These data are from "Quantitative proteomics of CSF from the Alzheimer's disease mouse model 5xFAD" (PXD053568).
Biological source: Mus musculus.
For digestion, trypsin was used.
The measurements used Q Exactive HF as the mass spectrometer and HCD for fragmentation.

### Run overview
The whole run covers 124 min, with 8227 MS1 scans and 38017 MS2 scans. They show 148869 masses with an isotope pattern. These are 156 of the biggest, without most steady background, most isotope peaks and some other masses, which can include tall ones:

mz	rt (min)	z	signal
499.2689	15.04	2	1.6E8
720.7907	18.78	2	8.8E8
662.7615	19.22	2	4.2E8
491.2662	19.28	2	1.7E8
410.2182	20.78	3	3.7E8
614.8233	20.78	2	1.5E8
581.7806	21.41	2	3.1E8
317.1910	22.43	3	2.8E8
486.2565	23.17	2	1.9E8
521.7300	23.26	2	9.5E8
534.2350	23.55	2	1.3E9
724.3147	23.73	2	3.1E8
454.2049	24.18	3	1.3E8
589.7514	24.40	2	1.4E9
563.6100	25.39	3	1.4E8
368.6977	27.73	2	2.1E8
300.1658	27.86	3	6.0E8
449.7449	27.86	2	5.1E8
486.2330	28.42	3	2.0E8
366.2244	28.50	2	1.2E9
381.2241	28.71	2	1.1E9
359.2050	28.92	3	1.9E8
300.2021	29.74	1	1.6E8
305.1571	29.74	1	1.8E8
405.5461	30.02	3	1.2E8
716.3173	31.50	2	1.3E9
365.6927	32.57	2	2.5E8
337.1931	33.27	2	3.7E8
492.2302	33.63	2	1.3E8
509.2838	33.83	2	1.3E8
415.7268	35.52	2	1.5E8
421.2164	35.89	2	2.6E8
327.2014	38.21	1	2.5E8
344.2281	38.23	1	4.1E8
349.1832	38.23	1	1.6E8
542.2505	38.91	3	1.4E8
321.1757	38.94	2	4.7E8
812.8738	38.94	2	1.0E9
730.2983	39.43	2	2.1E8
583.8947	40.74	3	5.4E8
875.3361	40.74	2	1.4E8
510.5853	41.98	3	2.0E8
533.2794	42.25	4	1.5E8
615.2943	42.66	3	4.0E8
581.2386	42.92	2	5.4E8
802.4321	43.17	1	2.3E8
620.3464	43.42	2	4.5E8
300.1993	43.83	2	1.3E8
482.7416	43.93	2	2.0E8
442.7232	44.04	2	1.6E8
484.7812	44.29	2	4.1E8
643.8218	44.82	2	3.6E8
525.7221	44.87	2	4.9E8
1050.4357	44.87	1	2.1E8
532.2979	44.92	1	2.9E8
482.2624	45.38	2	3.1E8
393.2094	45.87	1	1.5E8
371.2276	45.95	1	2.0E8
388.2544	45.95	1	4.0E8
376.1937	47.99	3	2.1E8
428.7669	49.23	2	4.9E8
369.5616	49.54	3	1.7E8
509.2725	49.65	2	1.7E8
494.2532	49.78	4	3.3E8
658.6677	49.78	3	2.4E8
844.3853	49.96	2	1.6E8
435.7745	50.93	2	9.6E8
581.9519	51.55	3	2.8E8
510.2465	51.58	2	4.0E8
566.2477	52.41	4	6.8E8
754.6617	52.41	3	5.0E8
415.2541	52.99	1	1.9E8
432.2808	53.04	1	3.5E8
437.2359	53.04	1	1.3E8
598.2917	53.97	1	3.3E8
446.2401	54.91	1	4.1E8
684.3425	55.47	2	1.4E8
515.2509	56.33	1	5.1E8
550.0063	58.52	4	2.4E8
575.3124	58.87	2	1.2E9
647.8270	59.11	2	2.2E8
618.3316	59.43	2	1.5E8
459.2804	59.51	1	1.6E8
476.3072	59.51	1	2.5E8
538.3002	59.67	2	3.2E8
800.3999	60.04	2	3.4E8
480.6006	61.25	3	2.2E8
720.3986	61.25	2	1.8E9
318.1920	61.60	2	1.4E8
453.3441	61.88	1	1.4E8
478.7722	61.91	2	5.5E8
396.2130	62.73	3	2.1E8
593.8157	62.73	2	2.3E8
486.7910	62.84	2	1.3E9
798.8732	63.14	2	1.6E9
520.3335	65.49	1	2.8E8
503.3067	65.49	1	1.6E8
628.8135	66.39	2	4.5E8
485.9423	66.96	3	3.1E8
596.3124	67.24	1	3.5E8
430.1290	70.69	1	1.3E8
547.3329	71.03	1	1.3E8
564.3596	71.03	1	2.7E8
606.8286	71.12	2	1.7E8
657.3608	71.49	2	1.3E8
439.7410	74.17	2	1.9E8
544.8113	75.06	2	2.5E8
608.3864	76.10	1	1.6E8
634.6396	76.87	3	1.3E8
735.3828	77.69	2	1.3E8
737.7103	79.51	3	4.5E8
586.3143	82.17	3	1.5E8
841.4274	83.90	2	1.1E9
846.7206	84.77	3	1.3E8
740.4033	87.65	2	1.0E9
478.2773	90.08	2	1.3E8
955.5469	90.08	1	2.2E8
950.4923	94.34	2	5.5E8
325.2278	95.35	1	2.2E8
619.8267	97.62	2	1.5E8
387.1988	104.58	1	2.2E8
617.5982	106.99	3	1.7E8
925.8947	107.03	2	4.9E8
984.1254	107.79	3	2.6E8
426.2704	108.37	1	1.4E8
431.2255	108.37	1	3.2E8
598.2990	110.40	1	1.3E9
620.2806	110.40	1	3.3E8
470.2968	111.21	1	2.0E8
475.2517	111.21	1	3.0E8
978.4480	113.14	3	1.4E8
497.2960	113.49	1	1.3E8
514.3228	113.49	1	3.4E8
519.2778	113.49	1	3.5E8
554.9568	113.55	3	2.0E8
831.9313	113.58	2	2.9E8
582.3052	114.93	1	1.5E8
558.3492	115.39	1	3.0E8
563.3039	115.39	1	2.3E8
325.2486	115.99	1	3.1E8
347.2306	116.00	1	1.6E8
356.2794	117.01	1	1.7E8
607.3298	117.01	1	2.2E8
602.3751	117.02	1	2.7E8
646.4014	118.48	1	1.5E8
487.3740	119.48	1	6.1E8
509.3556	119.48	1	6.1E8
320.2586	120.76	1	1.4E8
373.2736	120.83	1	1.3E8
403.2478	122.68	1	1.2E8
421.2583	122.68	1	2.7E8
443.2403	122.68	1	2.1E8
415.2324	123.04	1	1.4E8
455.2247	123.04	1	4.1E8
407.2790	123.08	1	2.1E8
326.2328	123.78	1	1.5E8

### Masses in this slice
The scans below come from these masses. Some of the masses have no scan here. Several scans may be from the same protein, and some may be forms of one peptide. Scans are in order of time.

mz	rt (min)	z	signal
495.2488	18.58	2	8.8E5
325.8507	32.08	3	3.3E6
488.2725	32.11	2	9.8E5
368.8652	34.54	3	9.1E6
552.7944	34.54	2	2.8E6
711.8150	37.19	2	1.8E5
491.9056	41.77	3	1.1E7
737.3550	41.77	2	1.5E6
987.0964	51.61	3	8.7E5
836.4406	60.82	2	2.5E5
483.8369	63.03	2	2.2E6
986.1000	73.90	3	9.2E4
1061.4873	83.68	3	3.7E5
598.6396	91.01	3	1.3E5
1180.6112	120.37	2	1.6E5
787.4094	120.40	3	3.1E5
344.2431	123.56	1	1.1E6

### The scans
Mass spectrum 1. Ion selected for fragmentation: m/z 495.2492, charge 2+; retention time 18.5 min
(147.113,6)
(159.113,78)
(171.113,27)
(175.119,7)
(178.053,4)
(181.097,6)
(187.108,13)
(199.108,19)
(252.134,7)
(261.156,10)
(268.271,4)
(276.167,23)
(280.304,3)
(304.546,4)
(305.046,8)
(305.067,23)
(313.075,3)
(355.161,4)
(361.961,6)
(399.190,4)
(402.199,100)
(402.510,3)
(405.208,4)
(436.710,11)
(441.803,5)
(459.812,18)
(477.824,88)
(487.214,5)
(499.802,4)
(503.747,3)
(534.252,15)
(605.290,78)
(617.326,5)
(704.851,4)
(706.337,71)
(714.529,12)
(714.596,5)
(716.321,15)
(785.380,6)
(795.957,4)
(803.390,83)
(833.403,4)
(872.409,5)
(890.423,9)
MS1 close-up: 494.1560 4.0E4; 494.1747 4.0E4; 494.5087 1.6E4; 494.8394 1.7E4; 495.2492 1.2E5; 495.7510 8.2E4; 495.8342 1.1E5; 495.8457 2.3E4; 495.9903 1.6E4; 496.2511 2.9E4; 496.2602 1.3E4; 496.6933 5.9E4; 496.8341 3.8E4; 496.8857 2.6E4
What each peak is: 159.11 = a2, 171.11 = int(PT-CO), 175.12 = y1, 181.10 = int(PT-H2O), 187.11 = b2, 199.11 = int(PT), 276.17 = y2, 399.19 = int(PTAE), 402.20 = y7^2, 405.21 = y3, 534.25 = y4, 605.29 = y5, 706.34 = y6, 785.38 = y7-H2O, 803.39 = y7
Possible peptides:
  SVPTAEETR	near certain, 98%

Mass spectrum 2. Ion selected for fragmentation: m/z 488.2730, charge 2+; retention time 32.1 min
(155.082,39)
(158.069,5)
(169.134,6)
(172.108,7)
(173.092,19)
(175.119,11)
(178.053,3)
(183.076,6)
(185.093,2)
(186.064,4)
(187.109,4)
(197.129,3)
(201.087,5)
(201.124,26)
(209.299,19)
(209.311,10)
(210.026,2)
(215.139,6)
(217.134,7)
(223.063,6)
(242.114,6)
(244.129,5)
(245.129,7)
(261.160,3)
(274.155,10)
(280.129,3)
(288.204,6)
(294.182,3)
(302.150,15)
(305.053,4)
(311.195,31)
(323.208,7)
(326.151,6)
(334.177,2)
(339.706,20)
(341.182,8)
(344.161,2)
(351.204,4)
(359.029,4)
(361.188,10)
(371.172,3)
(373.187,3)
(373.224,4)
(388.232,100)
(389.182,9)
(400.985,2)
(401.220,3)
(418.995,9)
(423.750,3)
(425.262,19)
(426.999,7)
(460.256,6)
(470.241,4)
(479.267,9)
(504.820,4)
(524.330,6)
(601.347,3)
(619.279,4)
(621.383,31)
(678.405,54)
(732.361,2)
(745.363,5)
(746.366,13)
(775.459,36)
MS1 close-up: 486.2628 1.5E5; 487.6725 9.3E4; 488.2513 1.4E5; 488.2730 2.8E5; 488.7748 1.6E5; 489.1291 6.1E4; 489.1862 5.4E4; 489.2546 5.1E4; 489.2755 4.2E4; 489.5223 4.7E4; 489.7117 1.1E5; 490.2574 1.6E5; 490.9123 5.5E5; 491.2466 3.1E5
What each peak is: 155.08 = int(PG), 169.13 = int(PV-CO), 173.09 = a2, 175.12 = y1, 183.08 = b2-H2O, 197.13 = int(PV), 201.09 = b2, 280.13 = b3-H2O, 288.20 = y2, 311.20 = y5^2, 339.71 = y6^2, 351.20 = int(PGPV), 388.23 = y7^2, 401.22 = b8^2, 423.75 = y8^2, 425.26 = y3, 479.27 = p-H2O^2, 524.33 = y4, 601.35 = int(PGPVHL), 621.38 = y5, 678.41 = y6, 775.46 = y7
Possible peptides:
  EAPGPVHLR	near certain, 99%

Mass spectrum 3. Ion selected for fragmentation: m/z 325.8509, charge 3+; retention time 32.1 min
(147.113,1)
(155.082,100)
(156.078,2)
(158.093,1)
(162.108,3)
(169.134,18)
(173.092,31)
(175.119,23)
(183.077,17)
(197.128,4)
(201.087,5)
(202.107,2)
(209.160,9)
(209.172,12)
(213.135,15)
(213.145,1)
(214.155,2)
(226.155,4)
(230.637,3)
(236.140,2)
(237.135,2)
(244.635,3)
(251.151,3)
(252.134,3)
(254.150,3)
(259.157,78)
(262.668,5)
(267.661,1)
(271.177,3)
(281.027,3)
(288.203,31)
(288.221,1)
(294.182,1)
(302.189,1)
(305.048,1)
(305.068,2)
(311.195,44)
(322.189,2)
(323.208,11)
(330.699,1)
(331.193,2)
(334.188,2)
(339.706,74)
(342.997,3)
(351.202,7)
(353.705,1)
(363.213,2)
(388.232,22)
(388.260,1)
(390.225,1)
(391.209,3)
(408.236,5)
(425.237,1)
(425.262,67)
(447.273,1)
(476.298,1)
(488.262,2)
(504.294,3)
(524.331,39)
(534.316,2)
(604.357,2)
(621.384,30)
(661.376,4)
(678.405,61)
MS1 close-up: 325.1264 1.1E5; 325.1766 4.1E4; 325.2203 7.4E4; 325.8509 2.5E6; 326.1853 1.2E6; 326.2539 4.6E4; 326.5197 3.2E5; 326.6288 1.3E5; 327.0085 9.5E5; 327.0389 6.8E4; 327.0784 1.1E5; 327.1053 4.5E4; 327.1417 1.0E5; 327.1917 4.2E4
The same neutral mass as scan 2, at another charge and at about the same time. Recurring here: that scan's y2, y3, y4, y5, y5^2, y6, y6^2 and y7^2.
What each peak is: 155.08 = int(PG), 158.09 = y1-NH3, 169.13 = int(PV-CO), 173.09 = a2, 175.12 = y1, 183.08 = b2-H2O, 197.13 = int(PV), 201.09 = b2, 213.14 = y3^2, 237.14 = int(VH), 251.15 = int(HL), 252.13 = int(PGP), 254.15 = int(GPV), 259.16 = y7^3, 262.67 = y4^2, 271.18 = y2-NH3, 288.20 = y2, 311.20 = y5^2, 331.19 = y6-NH3^2, 334.19 = int(PVH), 339.71 = y6^2, 351.20 = int(PGPV), 388.23 = y7^2, 391.21 = int(GPVH), 408.24 = y3-NH3, 425.26 = y3, 447.27 = int(PVHL), 488.26 = int(PGPVH), 524.33 = y4, 604.36 = y5-NH3, 621.38 = y5, 661.38 = y6-NH3, 678.41 = y6
Possible peptides:
  EAPGPVHLR	near certain, 99%

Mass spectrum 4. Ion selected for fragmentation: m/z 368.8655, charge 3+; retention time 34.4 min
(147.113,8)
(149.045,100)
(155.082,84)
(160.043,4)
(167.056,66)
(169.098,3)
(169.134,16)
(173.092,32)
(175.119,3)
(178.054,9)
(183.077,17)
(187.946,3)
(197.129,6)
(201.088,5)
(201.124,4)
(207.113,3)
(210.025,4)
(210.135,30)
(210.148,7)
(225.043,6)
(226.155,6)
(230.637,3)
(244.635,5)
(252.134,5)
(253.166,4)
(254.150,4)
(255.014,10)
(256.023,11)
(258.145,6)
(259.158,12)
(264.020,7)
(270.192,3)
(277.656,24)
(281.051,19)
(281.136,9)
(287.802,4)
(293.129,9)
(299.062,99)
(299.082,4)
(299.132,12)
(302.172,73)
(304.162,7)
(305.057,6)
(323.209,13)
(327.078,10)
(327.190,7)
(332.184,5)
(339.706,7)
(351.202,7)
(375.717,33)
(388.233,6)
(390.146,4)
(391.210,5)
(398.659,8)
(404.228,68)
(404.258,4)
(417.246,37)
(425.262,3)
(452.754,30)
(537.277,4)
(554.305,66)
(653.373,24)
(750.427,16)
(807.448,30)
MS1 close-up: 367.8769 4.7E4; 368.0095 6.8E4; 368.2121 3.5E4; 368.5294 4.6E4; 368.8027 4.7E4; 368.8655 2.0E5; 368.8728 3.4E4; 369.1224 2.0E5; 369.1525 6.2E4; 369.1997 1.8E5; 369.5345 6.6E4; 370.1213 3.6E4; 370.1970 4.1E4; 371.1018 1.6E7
Compared with scan 2, the neutral mass is about 129.04 Da heavier. Shared peaks include that scan's b2. Shifted by that mass: that scan's y1 to 304.16 (y2 here), y2 to 417.25 (y3 here), y3 to 554.31 (y4 here), y4 to 653.37 (y5 here), y5 to 750.43 (y6 here).
What each peak is: 173.09 = a2, 183.08 = b2-H2O, 201.09 = b2, 252.13 = int(PGP), 254.15 = int(GPV), 277.66 = y4^2, 302.17 = y8^3, 304.16 = y2, 327.19 = y5^2, 351.20 = int(PGPV), 375.72 = y6^2, 391.21 = int(GPVH), 404.23 = y7^2, 417.25 = y3, 452.75 = y8^2, 537.28 = y4-NH3, 554.31 = y4, 653.37 = y5, 750.43 = y6, 807.45 = y7
Possible peptides:
  EAPGPVHLRE	near certain, 99%

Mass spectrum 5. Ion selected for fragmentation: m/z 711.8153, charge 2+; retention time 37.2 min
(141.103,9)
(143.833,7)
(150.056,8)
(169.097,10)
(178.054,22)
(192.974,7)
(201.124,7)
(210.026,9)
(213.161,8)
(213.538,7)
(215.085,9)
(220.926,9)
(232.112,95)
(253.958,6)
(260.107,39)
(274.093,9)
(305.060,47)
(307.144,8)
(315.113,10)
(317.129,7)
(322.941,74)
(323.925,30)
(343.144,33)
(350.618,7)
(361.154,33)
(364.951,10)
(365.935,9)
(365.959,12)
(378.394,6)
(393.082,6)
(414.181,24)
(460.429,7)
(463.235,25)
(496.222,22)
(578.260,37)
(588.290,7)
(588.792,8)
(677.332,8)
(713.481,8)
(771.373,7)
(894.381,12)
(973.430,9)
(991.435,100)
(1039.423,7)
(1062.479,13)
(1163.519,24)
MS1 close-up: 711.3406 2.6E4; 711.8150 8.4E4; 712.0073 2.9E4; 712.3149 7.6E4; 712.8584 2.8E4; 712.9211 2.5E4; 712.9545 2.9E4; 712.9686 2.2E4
What each peak is: 141.10 = int(AP-CO), 169.10 = int(AP), 201.12 = int(VT), 232.11 = a2, 260.11 = b2, 307.14 = y2, 315.11 = int(PGC(cam)), 317.13 = int(GC(cam)V), 343.14 = b3-H2O, 361.15 = b3, 414.18 = b4-H2O, 463.24 = y4, 496.22 = y9^2, 578.26 = y5, 677.33 = y6, 894.38 = y8, 991.44 = y9, 1062.48 = y10, 1163.52 = y11
Possible peptides:
  C(cam)VTAPGC(cam)VN(deam)GVC(cam)K	near certain, 99%

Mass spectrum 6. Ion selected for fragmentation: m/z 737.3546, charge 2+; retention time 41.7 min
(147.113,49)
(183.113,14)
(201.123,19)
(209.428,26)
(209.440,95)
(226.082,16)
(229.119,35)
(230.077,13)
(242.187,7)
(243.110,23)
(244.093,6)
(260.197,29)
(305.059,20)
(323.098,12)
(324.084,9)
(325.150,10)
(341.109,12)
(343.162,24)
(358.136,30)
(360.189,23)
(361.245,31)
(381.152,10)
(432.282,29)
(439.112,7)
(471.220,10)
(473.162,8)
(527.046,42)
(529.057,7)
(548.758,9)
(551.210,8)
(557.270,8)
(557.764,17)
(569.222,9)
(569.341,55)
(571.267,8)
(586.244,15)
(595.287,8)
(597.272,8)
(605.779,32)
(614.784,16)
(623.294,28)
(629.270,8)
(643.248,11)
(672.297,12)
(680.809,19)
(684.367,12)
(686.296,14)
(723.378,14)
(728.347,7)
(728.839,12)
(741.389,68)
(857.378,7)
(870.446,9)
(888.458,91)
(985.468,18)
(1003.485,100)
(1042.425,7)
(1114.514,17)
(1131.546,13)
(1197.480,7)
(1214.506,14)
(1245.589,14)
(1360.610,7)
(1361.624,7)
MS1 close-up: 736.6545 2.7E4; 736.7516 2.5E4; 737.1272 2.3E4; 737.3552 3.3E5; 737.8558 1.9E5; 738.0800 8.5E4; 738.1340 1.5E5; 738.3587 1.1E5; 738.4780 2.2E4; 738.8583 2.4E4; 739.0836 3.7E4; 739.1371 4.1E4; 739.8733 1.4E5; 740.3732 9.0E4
What each peak is: 147.11 = y1, 201.12 = a2, 229.12 = b2, 230.08 = int(DN), 242.19 = y2-H2O, 243.11 = int(NQ), 244.09 = int(QD), 260.20 = y2, 325.15 = b3-H2O, 343.16 = b3, 358.14 = int(DNQ), 361.25 = y3, 381.15 = int(GDHA), 432.28 = y4, 471.22 = b4, 473.16 = int(DNQD), 557.27 = y10-H2O^2, 557.76 = y10-NH3^2, 569.22 = b5-NH3, 569.34 = y5, 586.24 = b5, 614.78 = y11-NH3^2, 623.29 = y11^2, 672.30 = y12-NH3^2, 680.81 = y12^2, 684.37 = y6, 723.38 = y7-H2O, 728.35 = p-H2O^2, 728.84 = p-NH3^2, 741.39 = y7, 870.45 = y8-H2O, 888.46 = y8, 985.47 = y9-H2O, 1003.49 = y9, 1042.43 = b9, 1114.51 = y10-NH3, 1131.55 = y10, 1197.48 = b11-NH3, 1214.51 = b11, 1245.59 = y11, 1360.61 = y12, 1361.62 = y12+i
Possible peptides:
  LDNQDFGDHATLK	near certain, 99%

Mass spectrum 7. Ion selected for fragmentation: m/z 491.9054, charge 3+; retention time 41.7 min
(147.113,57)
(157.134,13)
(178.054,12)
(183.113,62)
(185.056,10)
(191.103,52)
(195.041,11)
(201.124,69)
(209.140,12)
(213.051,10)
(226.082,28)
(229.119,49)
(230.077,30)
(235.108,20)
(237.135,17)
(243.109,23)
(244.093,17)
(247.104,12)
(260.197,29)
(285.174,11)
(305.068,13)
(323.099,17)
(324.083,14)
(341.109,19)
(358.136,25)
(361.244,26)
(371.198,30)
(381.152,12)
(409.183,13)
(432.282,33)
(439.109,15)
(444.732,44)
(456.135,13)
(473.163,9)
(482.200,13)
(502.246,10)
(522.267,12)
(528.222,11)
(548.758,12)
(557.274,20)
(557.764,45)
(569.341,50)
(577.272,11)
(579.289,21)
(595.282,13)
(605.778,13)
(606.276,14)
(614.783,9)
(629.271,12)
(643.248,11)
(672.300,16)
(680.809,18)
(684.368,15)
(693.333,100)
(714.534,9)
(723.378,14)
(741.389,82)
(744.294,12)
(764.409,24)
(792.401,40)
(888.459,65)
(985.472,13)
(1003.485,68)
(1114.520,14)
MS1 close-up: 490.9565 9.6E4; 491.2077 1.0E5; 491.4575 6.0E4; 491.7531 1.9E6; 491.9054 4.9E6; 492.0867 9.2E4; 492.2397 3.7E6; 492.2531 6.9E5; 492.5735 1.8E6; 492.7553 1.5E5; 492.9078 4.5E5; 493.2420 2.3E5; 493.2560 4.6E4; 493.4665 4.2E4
Same neutral mass as scan 6, at another charge and at about the same time. The peaks in common include that scan's y3, y4, y5, y6, y7, y8, y9 and y12^2.
What each peak is: 147.11 = y1, 201.12 = a2, 229.12 = b2, 230.08 = int(DN), 243.11 = int(NQ), 244.09 = int(QD), 260.20 = y2, 285.17 = y5^2, 358.14 = int(DNQ), 361.24 = y3, 371.20 = y7^2, 381.15 = int(GDHA), 432.28 = y4, 444.73 = y8^2, 473.16 = int(DNQD), 502.25 = y9^2, 557.27 = y10-H2O^2, 557.76 = y10-NH3^2, 569.34 = y5, 614.78 = y11-NH3^2, 672.30 = y12-NH3^2, 680.81 = y12^2, 684.37 = y6, 723.38 = y7-H2O, 741.39 = y7, 888.46 = y8, 985.47 = y9-H2O, 1003.49 = y9, 1114.52 = y10-NH3
Possible peptides:
  LDNQDFGDHATLK	near certain, 99%

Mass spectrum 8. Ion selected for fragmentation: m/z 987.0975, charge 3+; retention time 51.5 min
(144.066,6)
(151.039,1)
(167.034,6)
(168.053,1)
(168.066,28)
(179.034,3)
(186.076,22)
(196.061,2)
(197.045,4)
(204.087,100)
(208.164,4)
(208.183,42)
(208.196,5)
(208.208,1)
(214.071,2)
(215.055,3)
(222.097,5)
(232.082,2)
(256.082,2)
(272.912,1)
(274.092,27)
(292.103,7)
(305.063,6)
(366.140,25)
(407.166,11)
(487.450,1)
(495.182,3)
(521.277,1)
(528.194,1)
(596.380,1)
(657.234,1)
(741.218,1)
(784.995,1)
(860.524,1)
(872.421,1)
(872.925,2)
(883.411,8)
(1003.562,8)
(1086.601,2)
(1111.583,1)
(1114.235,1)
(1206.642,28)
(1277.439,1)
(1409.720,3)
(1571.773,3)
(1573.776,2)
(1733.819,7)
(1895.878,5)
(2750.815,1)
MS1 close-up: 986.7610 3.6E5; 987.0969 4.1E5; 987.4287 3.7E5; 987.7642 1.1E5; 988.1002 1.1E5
What each peak is: no assignments
Possible peptides: unknown

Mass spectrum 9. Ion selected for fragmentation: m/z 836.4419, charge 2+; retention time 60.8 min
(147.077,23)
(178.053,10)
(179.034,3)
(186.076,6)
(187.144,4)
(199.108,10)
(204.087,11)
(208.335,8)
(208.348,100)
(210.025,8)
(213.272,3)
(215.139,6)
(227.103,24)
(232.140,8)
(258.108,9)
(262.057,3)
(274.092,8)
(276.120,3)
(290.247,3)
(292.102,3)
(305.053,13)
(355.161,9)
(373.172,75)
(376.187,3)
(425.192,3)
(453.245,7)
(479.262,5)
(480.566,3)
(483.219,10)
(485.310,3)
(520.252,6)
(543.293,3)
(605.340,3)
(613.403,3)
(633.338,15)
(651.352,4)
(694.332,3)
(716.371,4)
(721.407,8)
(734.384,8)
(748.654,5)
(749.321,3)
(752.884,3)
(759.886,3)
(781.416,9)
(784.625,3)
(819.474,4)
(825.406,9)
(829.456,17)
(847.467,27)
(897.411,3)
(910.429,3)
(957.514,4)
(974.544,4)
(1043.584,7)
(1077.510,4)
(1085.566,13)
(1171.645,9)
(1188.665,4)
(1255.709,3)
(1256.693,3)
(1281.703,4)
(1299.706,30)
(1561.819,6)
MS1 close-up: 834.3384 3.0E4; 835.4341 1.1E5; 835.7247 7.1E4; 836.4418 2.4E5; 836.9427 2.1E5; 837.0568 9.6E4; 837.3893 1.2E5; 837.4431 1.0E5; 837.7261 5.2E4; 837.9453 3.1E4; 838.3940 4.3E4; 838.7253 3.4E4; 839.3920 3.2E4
What each peak is: 147.08 = y1, 187.14 = a2, 199.11 = int(TP), 215.14 = b2, 227.10 = int(PE), 258.11 = y2-H2O, 276.12 = y2, 355.16 = y3-H2O, 373.17 = y3, 453.25 = int(PVQQ), 479.26 = int(VHEL), 483.22 = y4-H2O, 520.25 = int(PGVHE), 605.34 = b6, 633.34 = int(PGVHEL), 716.37 = b7-H2O, 734.38 = b7, 819.47 = a8, 825.41 = y7, 829.46 = b8-H2O, 847.47 = b8, 1043.58 = b10, 1171.65 = b11, 1281.70 = b12-H2O, 1299.71 = b12
Possible peptides:
  LTPGVHELPVQQPEQ	near certain, 99%

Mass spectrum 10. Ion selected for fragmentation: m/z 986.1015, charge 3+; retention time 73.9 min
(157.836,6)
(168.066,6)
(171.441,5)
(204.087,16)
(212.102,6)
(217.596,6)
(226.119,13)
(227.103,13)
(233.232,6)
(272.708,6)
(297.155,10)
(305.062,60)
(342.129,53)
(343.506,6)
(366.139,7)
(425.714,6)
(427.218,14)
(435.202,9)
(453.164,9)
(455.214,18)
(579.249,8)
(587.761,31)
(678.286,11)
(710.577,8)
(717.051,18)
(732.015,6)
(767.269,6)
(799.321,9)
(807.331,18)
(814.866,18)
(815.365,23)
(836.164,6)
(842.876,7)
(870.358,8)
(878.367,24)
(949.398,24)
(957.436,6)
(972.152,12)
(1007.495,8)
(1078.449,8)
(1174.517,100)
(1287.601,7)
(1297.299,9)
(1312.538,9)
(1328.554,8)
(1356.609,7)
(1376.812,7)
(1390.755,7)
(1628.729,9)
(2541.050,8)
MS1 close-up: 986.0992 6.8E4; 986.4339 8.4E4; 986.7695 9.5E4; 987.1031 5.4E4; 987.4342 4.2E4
What each peak is: 297.16 = int(PQA), 342.13 = int(PED), 435.20 = y3, 455.21 = int(PEDL), 579.25 = y10-NH3^2, 587.76 = y10^2, 678.29 = y5, 807.33 = y6, 814.87 = y14^2, 815.37 = y14^2+i, 878.37 = y7, 949.40 = y8, 1174.52 = y10, 1287.60 = y11, 1328.55 = b12, 1628.73 = y14
Possible peptides:
  SEPNQTENDALEPEDLPQAAEQDEMR	very likely, 90%

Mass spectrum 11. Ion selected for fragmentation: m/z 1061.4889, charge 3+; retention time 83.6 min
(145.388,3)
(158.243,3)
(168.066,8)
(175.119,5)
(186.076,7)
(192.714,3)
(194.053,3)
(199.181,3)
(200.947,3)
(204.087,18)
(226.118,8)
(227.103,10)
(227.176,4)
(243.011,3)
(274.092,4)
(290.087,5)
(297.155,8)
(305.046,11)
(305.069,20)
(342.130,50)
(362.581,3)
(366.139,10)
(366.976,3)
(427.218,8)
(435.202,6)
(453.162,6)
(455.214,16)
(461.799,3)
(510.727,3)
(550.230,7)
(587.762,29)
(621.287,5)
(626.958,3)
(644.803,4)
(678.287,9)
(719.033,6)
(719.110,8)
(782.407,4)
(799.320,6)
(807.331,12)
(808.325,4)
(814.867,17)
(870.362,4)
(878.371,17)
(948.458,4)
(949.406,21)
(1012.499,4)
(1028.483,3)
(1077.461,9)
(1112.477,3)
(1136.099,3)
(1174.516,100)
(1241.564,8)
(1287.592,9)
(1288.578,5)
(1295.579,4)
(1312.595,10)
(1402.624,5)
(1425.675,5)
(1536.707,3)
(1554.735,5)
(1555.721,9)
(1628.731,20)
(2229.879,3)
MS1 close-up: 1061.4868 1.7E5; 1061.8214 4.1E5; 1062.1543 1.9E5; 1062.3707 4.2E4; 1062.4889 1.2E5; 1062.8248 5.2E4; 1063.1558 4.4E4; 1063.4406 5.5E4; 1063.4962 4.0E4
Relative to scan 10, this peptide measures about 226.16 Da heavier. Recurring here: scan 10's y6, y7, y8, y10, y10^2, y11, y14 and y14^2. Moved by the same mass: that scan's b12 to 1554.74 (b14 here).
What each peak is: 175.12 = y1, 199.18 = a2, 226.12 = int(PQ), 227.10 = int(EP), 227.18 = b2, 297.16 = int(PQA), 342.13 = int(PED), 427.22 = int(LSEP), 435.20 = y3, 455.21 = int(PEDL), 550.23 = y4, 587.76 = y10^2, 678.29 = y5, 782.41 = b7, 807.33 = y6, 814.87 = y14^2, 878.37 = y7, 949.41 = y8, 1012.50 = b9, 1077.46 = y9, 1174.52 = y10, 1241.56 = b11, 1287.59 = y11, 1295.58 = b12-NH3, 1312.60 = b12, 1402.62 = y12, 1425.68 = b13, 1536.71 = b14-H2O, 1554.74 = b14, 1628.73 = y14
Possible peptides:
  LLSEPNQTENDALEPEDLPQAAEQDEMR	near certain, 99%

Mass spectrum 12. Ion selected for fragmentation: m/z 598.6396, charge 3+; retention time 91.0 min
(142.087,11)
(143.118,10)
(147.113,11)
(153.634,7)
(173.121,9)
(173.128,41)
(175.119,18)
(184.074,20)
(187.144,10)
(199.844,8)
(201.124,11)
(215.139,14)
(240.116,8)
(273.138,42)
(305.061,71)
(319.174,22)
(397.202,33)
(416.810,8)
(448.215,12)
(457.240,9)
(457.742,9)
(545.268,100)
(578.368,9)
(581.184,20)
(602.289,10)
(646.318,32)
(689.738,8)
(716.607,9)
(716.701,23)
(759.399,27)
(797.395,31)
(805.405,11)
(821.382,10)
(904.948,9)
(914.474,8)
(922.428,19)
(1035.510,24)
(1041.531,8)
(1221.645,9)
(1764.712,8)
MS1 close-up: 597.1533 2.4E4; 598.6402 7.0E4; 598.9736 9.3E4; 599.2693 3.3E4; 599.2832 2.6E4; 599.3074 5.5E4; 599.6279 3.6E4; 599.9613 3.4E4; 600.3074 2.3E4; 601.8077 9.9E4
What each peak is: 173.13 = a2, 175.12 = y1, 187.14 = int(TL-CO), 201.12 = b2, 215.14 = int(TL), 273.14 = y5^2, 319.17 = y3, 448.22 = y4, 545.27 = y5, 646.32 = y6, 759.40 = y7, 797.40 = y14^2, 821.38 = b7, 922.43 = b8, 1035.51 = b9
Possible peptides:
  SLNNQIETLLTPEGSR with a sodium ion in place of a proton (+21.982 Da); the site is not settled	very likely, 90%

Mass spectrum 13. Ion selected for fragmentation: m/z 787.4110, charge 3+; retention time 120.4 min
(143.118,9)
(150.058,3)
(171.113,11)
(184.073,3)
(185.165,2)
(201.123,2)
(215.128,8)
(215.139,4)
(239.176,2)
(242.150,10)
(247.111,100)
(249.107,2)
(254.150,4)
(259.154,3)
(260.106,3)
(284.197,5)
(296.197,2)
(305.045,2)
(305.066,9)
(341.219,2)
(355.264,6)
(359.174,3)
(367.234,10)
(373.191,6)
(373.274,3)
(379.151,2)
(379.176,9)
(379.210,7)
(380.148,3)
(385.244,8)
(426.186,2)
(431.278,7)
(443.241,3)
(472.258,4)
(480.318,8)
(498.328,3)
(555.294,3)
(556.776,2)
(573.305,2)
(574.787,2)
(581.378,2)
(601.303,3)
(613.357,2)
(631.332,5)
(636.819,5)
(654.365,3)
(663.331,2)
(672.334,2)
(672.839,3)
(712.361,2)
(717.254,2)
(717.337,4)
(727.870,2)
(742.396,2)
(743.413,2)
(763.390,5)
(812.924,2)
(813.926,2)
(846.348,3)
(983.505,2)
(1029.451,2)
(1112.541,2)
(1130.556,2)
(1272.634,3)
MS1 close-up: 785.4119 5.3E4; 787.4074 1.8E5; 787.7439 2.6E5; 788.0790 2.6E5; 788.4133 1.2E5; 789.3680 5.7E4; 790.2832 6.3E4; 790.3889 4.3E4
What each peak is: 143.12 = a2, 150.06 = y1, 171.11 = b2, 201.12 = int(VT), 215.14 = int(LT), 242.15 = int(LQ), 247.11 = y2, 260.11 = int(QM), 284.20 = b3, 341.22 = int(VLQ), 359.17 = int(QMV), 367.23 = b4-H2O, 373.19 = int(LQM), 385.24 = b4, 472.26 = int(VLQM), 480.32 = b5-H2O, 498.33 = b5, 613.36 = b6, 742.40 = b7, 983.51 = b10-H2O, 1112.54 = b11-H2O, 1130.56 = b11, 1272.63 = b13
Possible peptides:
  AVLTIDETGTEAAAVTVLQMVPM	very likely, 90%

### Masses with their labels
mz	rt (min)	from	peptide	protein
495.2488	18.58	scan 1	SVPTAEETR	Serpinf2
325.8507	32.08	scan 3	EAPGPVHLR	Selplg
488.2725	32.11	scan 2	EAPGPVHLR	Selplg
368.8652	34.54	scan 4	EAPGPVHLRE	Selplg
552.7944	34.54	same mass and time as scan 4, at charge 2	EAPGPVHLRE	Selplg
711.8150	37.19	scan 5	C(cam)VTAPGC(cam)VN(deam)GVC(cam)K	Dlk1
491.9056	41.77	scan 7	LDNQDFGDHATLK	Serpinf2
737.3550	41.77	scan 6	LDNQDFGDHATLK	Serpinf2
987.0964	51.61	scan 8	not assigned	-
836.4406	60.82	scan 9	LTPGVHELPVQQPEQ	Dlk1
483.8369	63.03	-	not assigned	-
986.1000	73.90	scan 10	SEPNQTENDALEPEDLPQAAEQDEMR	Sst
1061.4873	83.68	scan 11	LLSEPNQTENDALEPEDLPQAAEQDEMR	Sst
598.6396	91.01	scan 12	SLNNQIETLLTPEGSR plus a sodium ion in place of a proton (+21.982 Da), site not determined	Col1a2
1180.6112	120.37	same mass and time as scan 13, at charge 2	AVLTIDETGTEAAAVTVLQMVPM	Serpina1a
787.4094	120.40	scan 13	AVLTIDETGTEAAAVTVLQMVPM	Serpina1a
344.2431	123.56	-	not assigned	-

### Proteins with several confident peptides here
- Scans 1, 6 and 7: 2 peptides of Alpha-2-antiplasmin (Serpinf2, Q61247). These scans cover residues 52-64 and 72-80 of its 491 residues.
- Scans 2, 3 and 4: 2 peptides of P-selectin glycoprotein ligand 1 (Selplg, Q62170). These scans cover residues 30-39 of its 397 residues.
- Scans 5 and 9: 2 peptides of Protein delta homolog 1 (Dlk1, Q09163). These scans cover residues 57-69 and 270-284 of its 385 residues.
- Scans 10 and 11: 2 peptides of Somatostatin (Sst, P60041). These scans cover residues 56-83 of its 116 residues.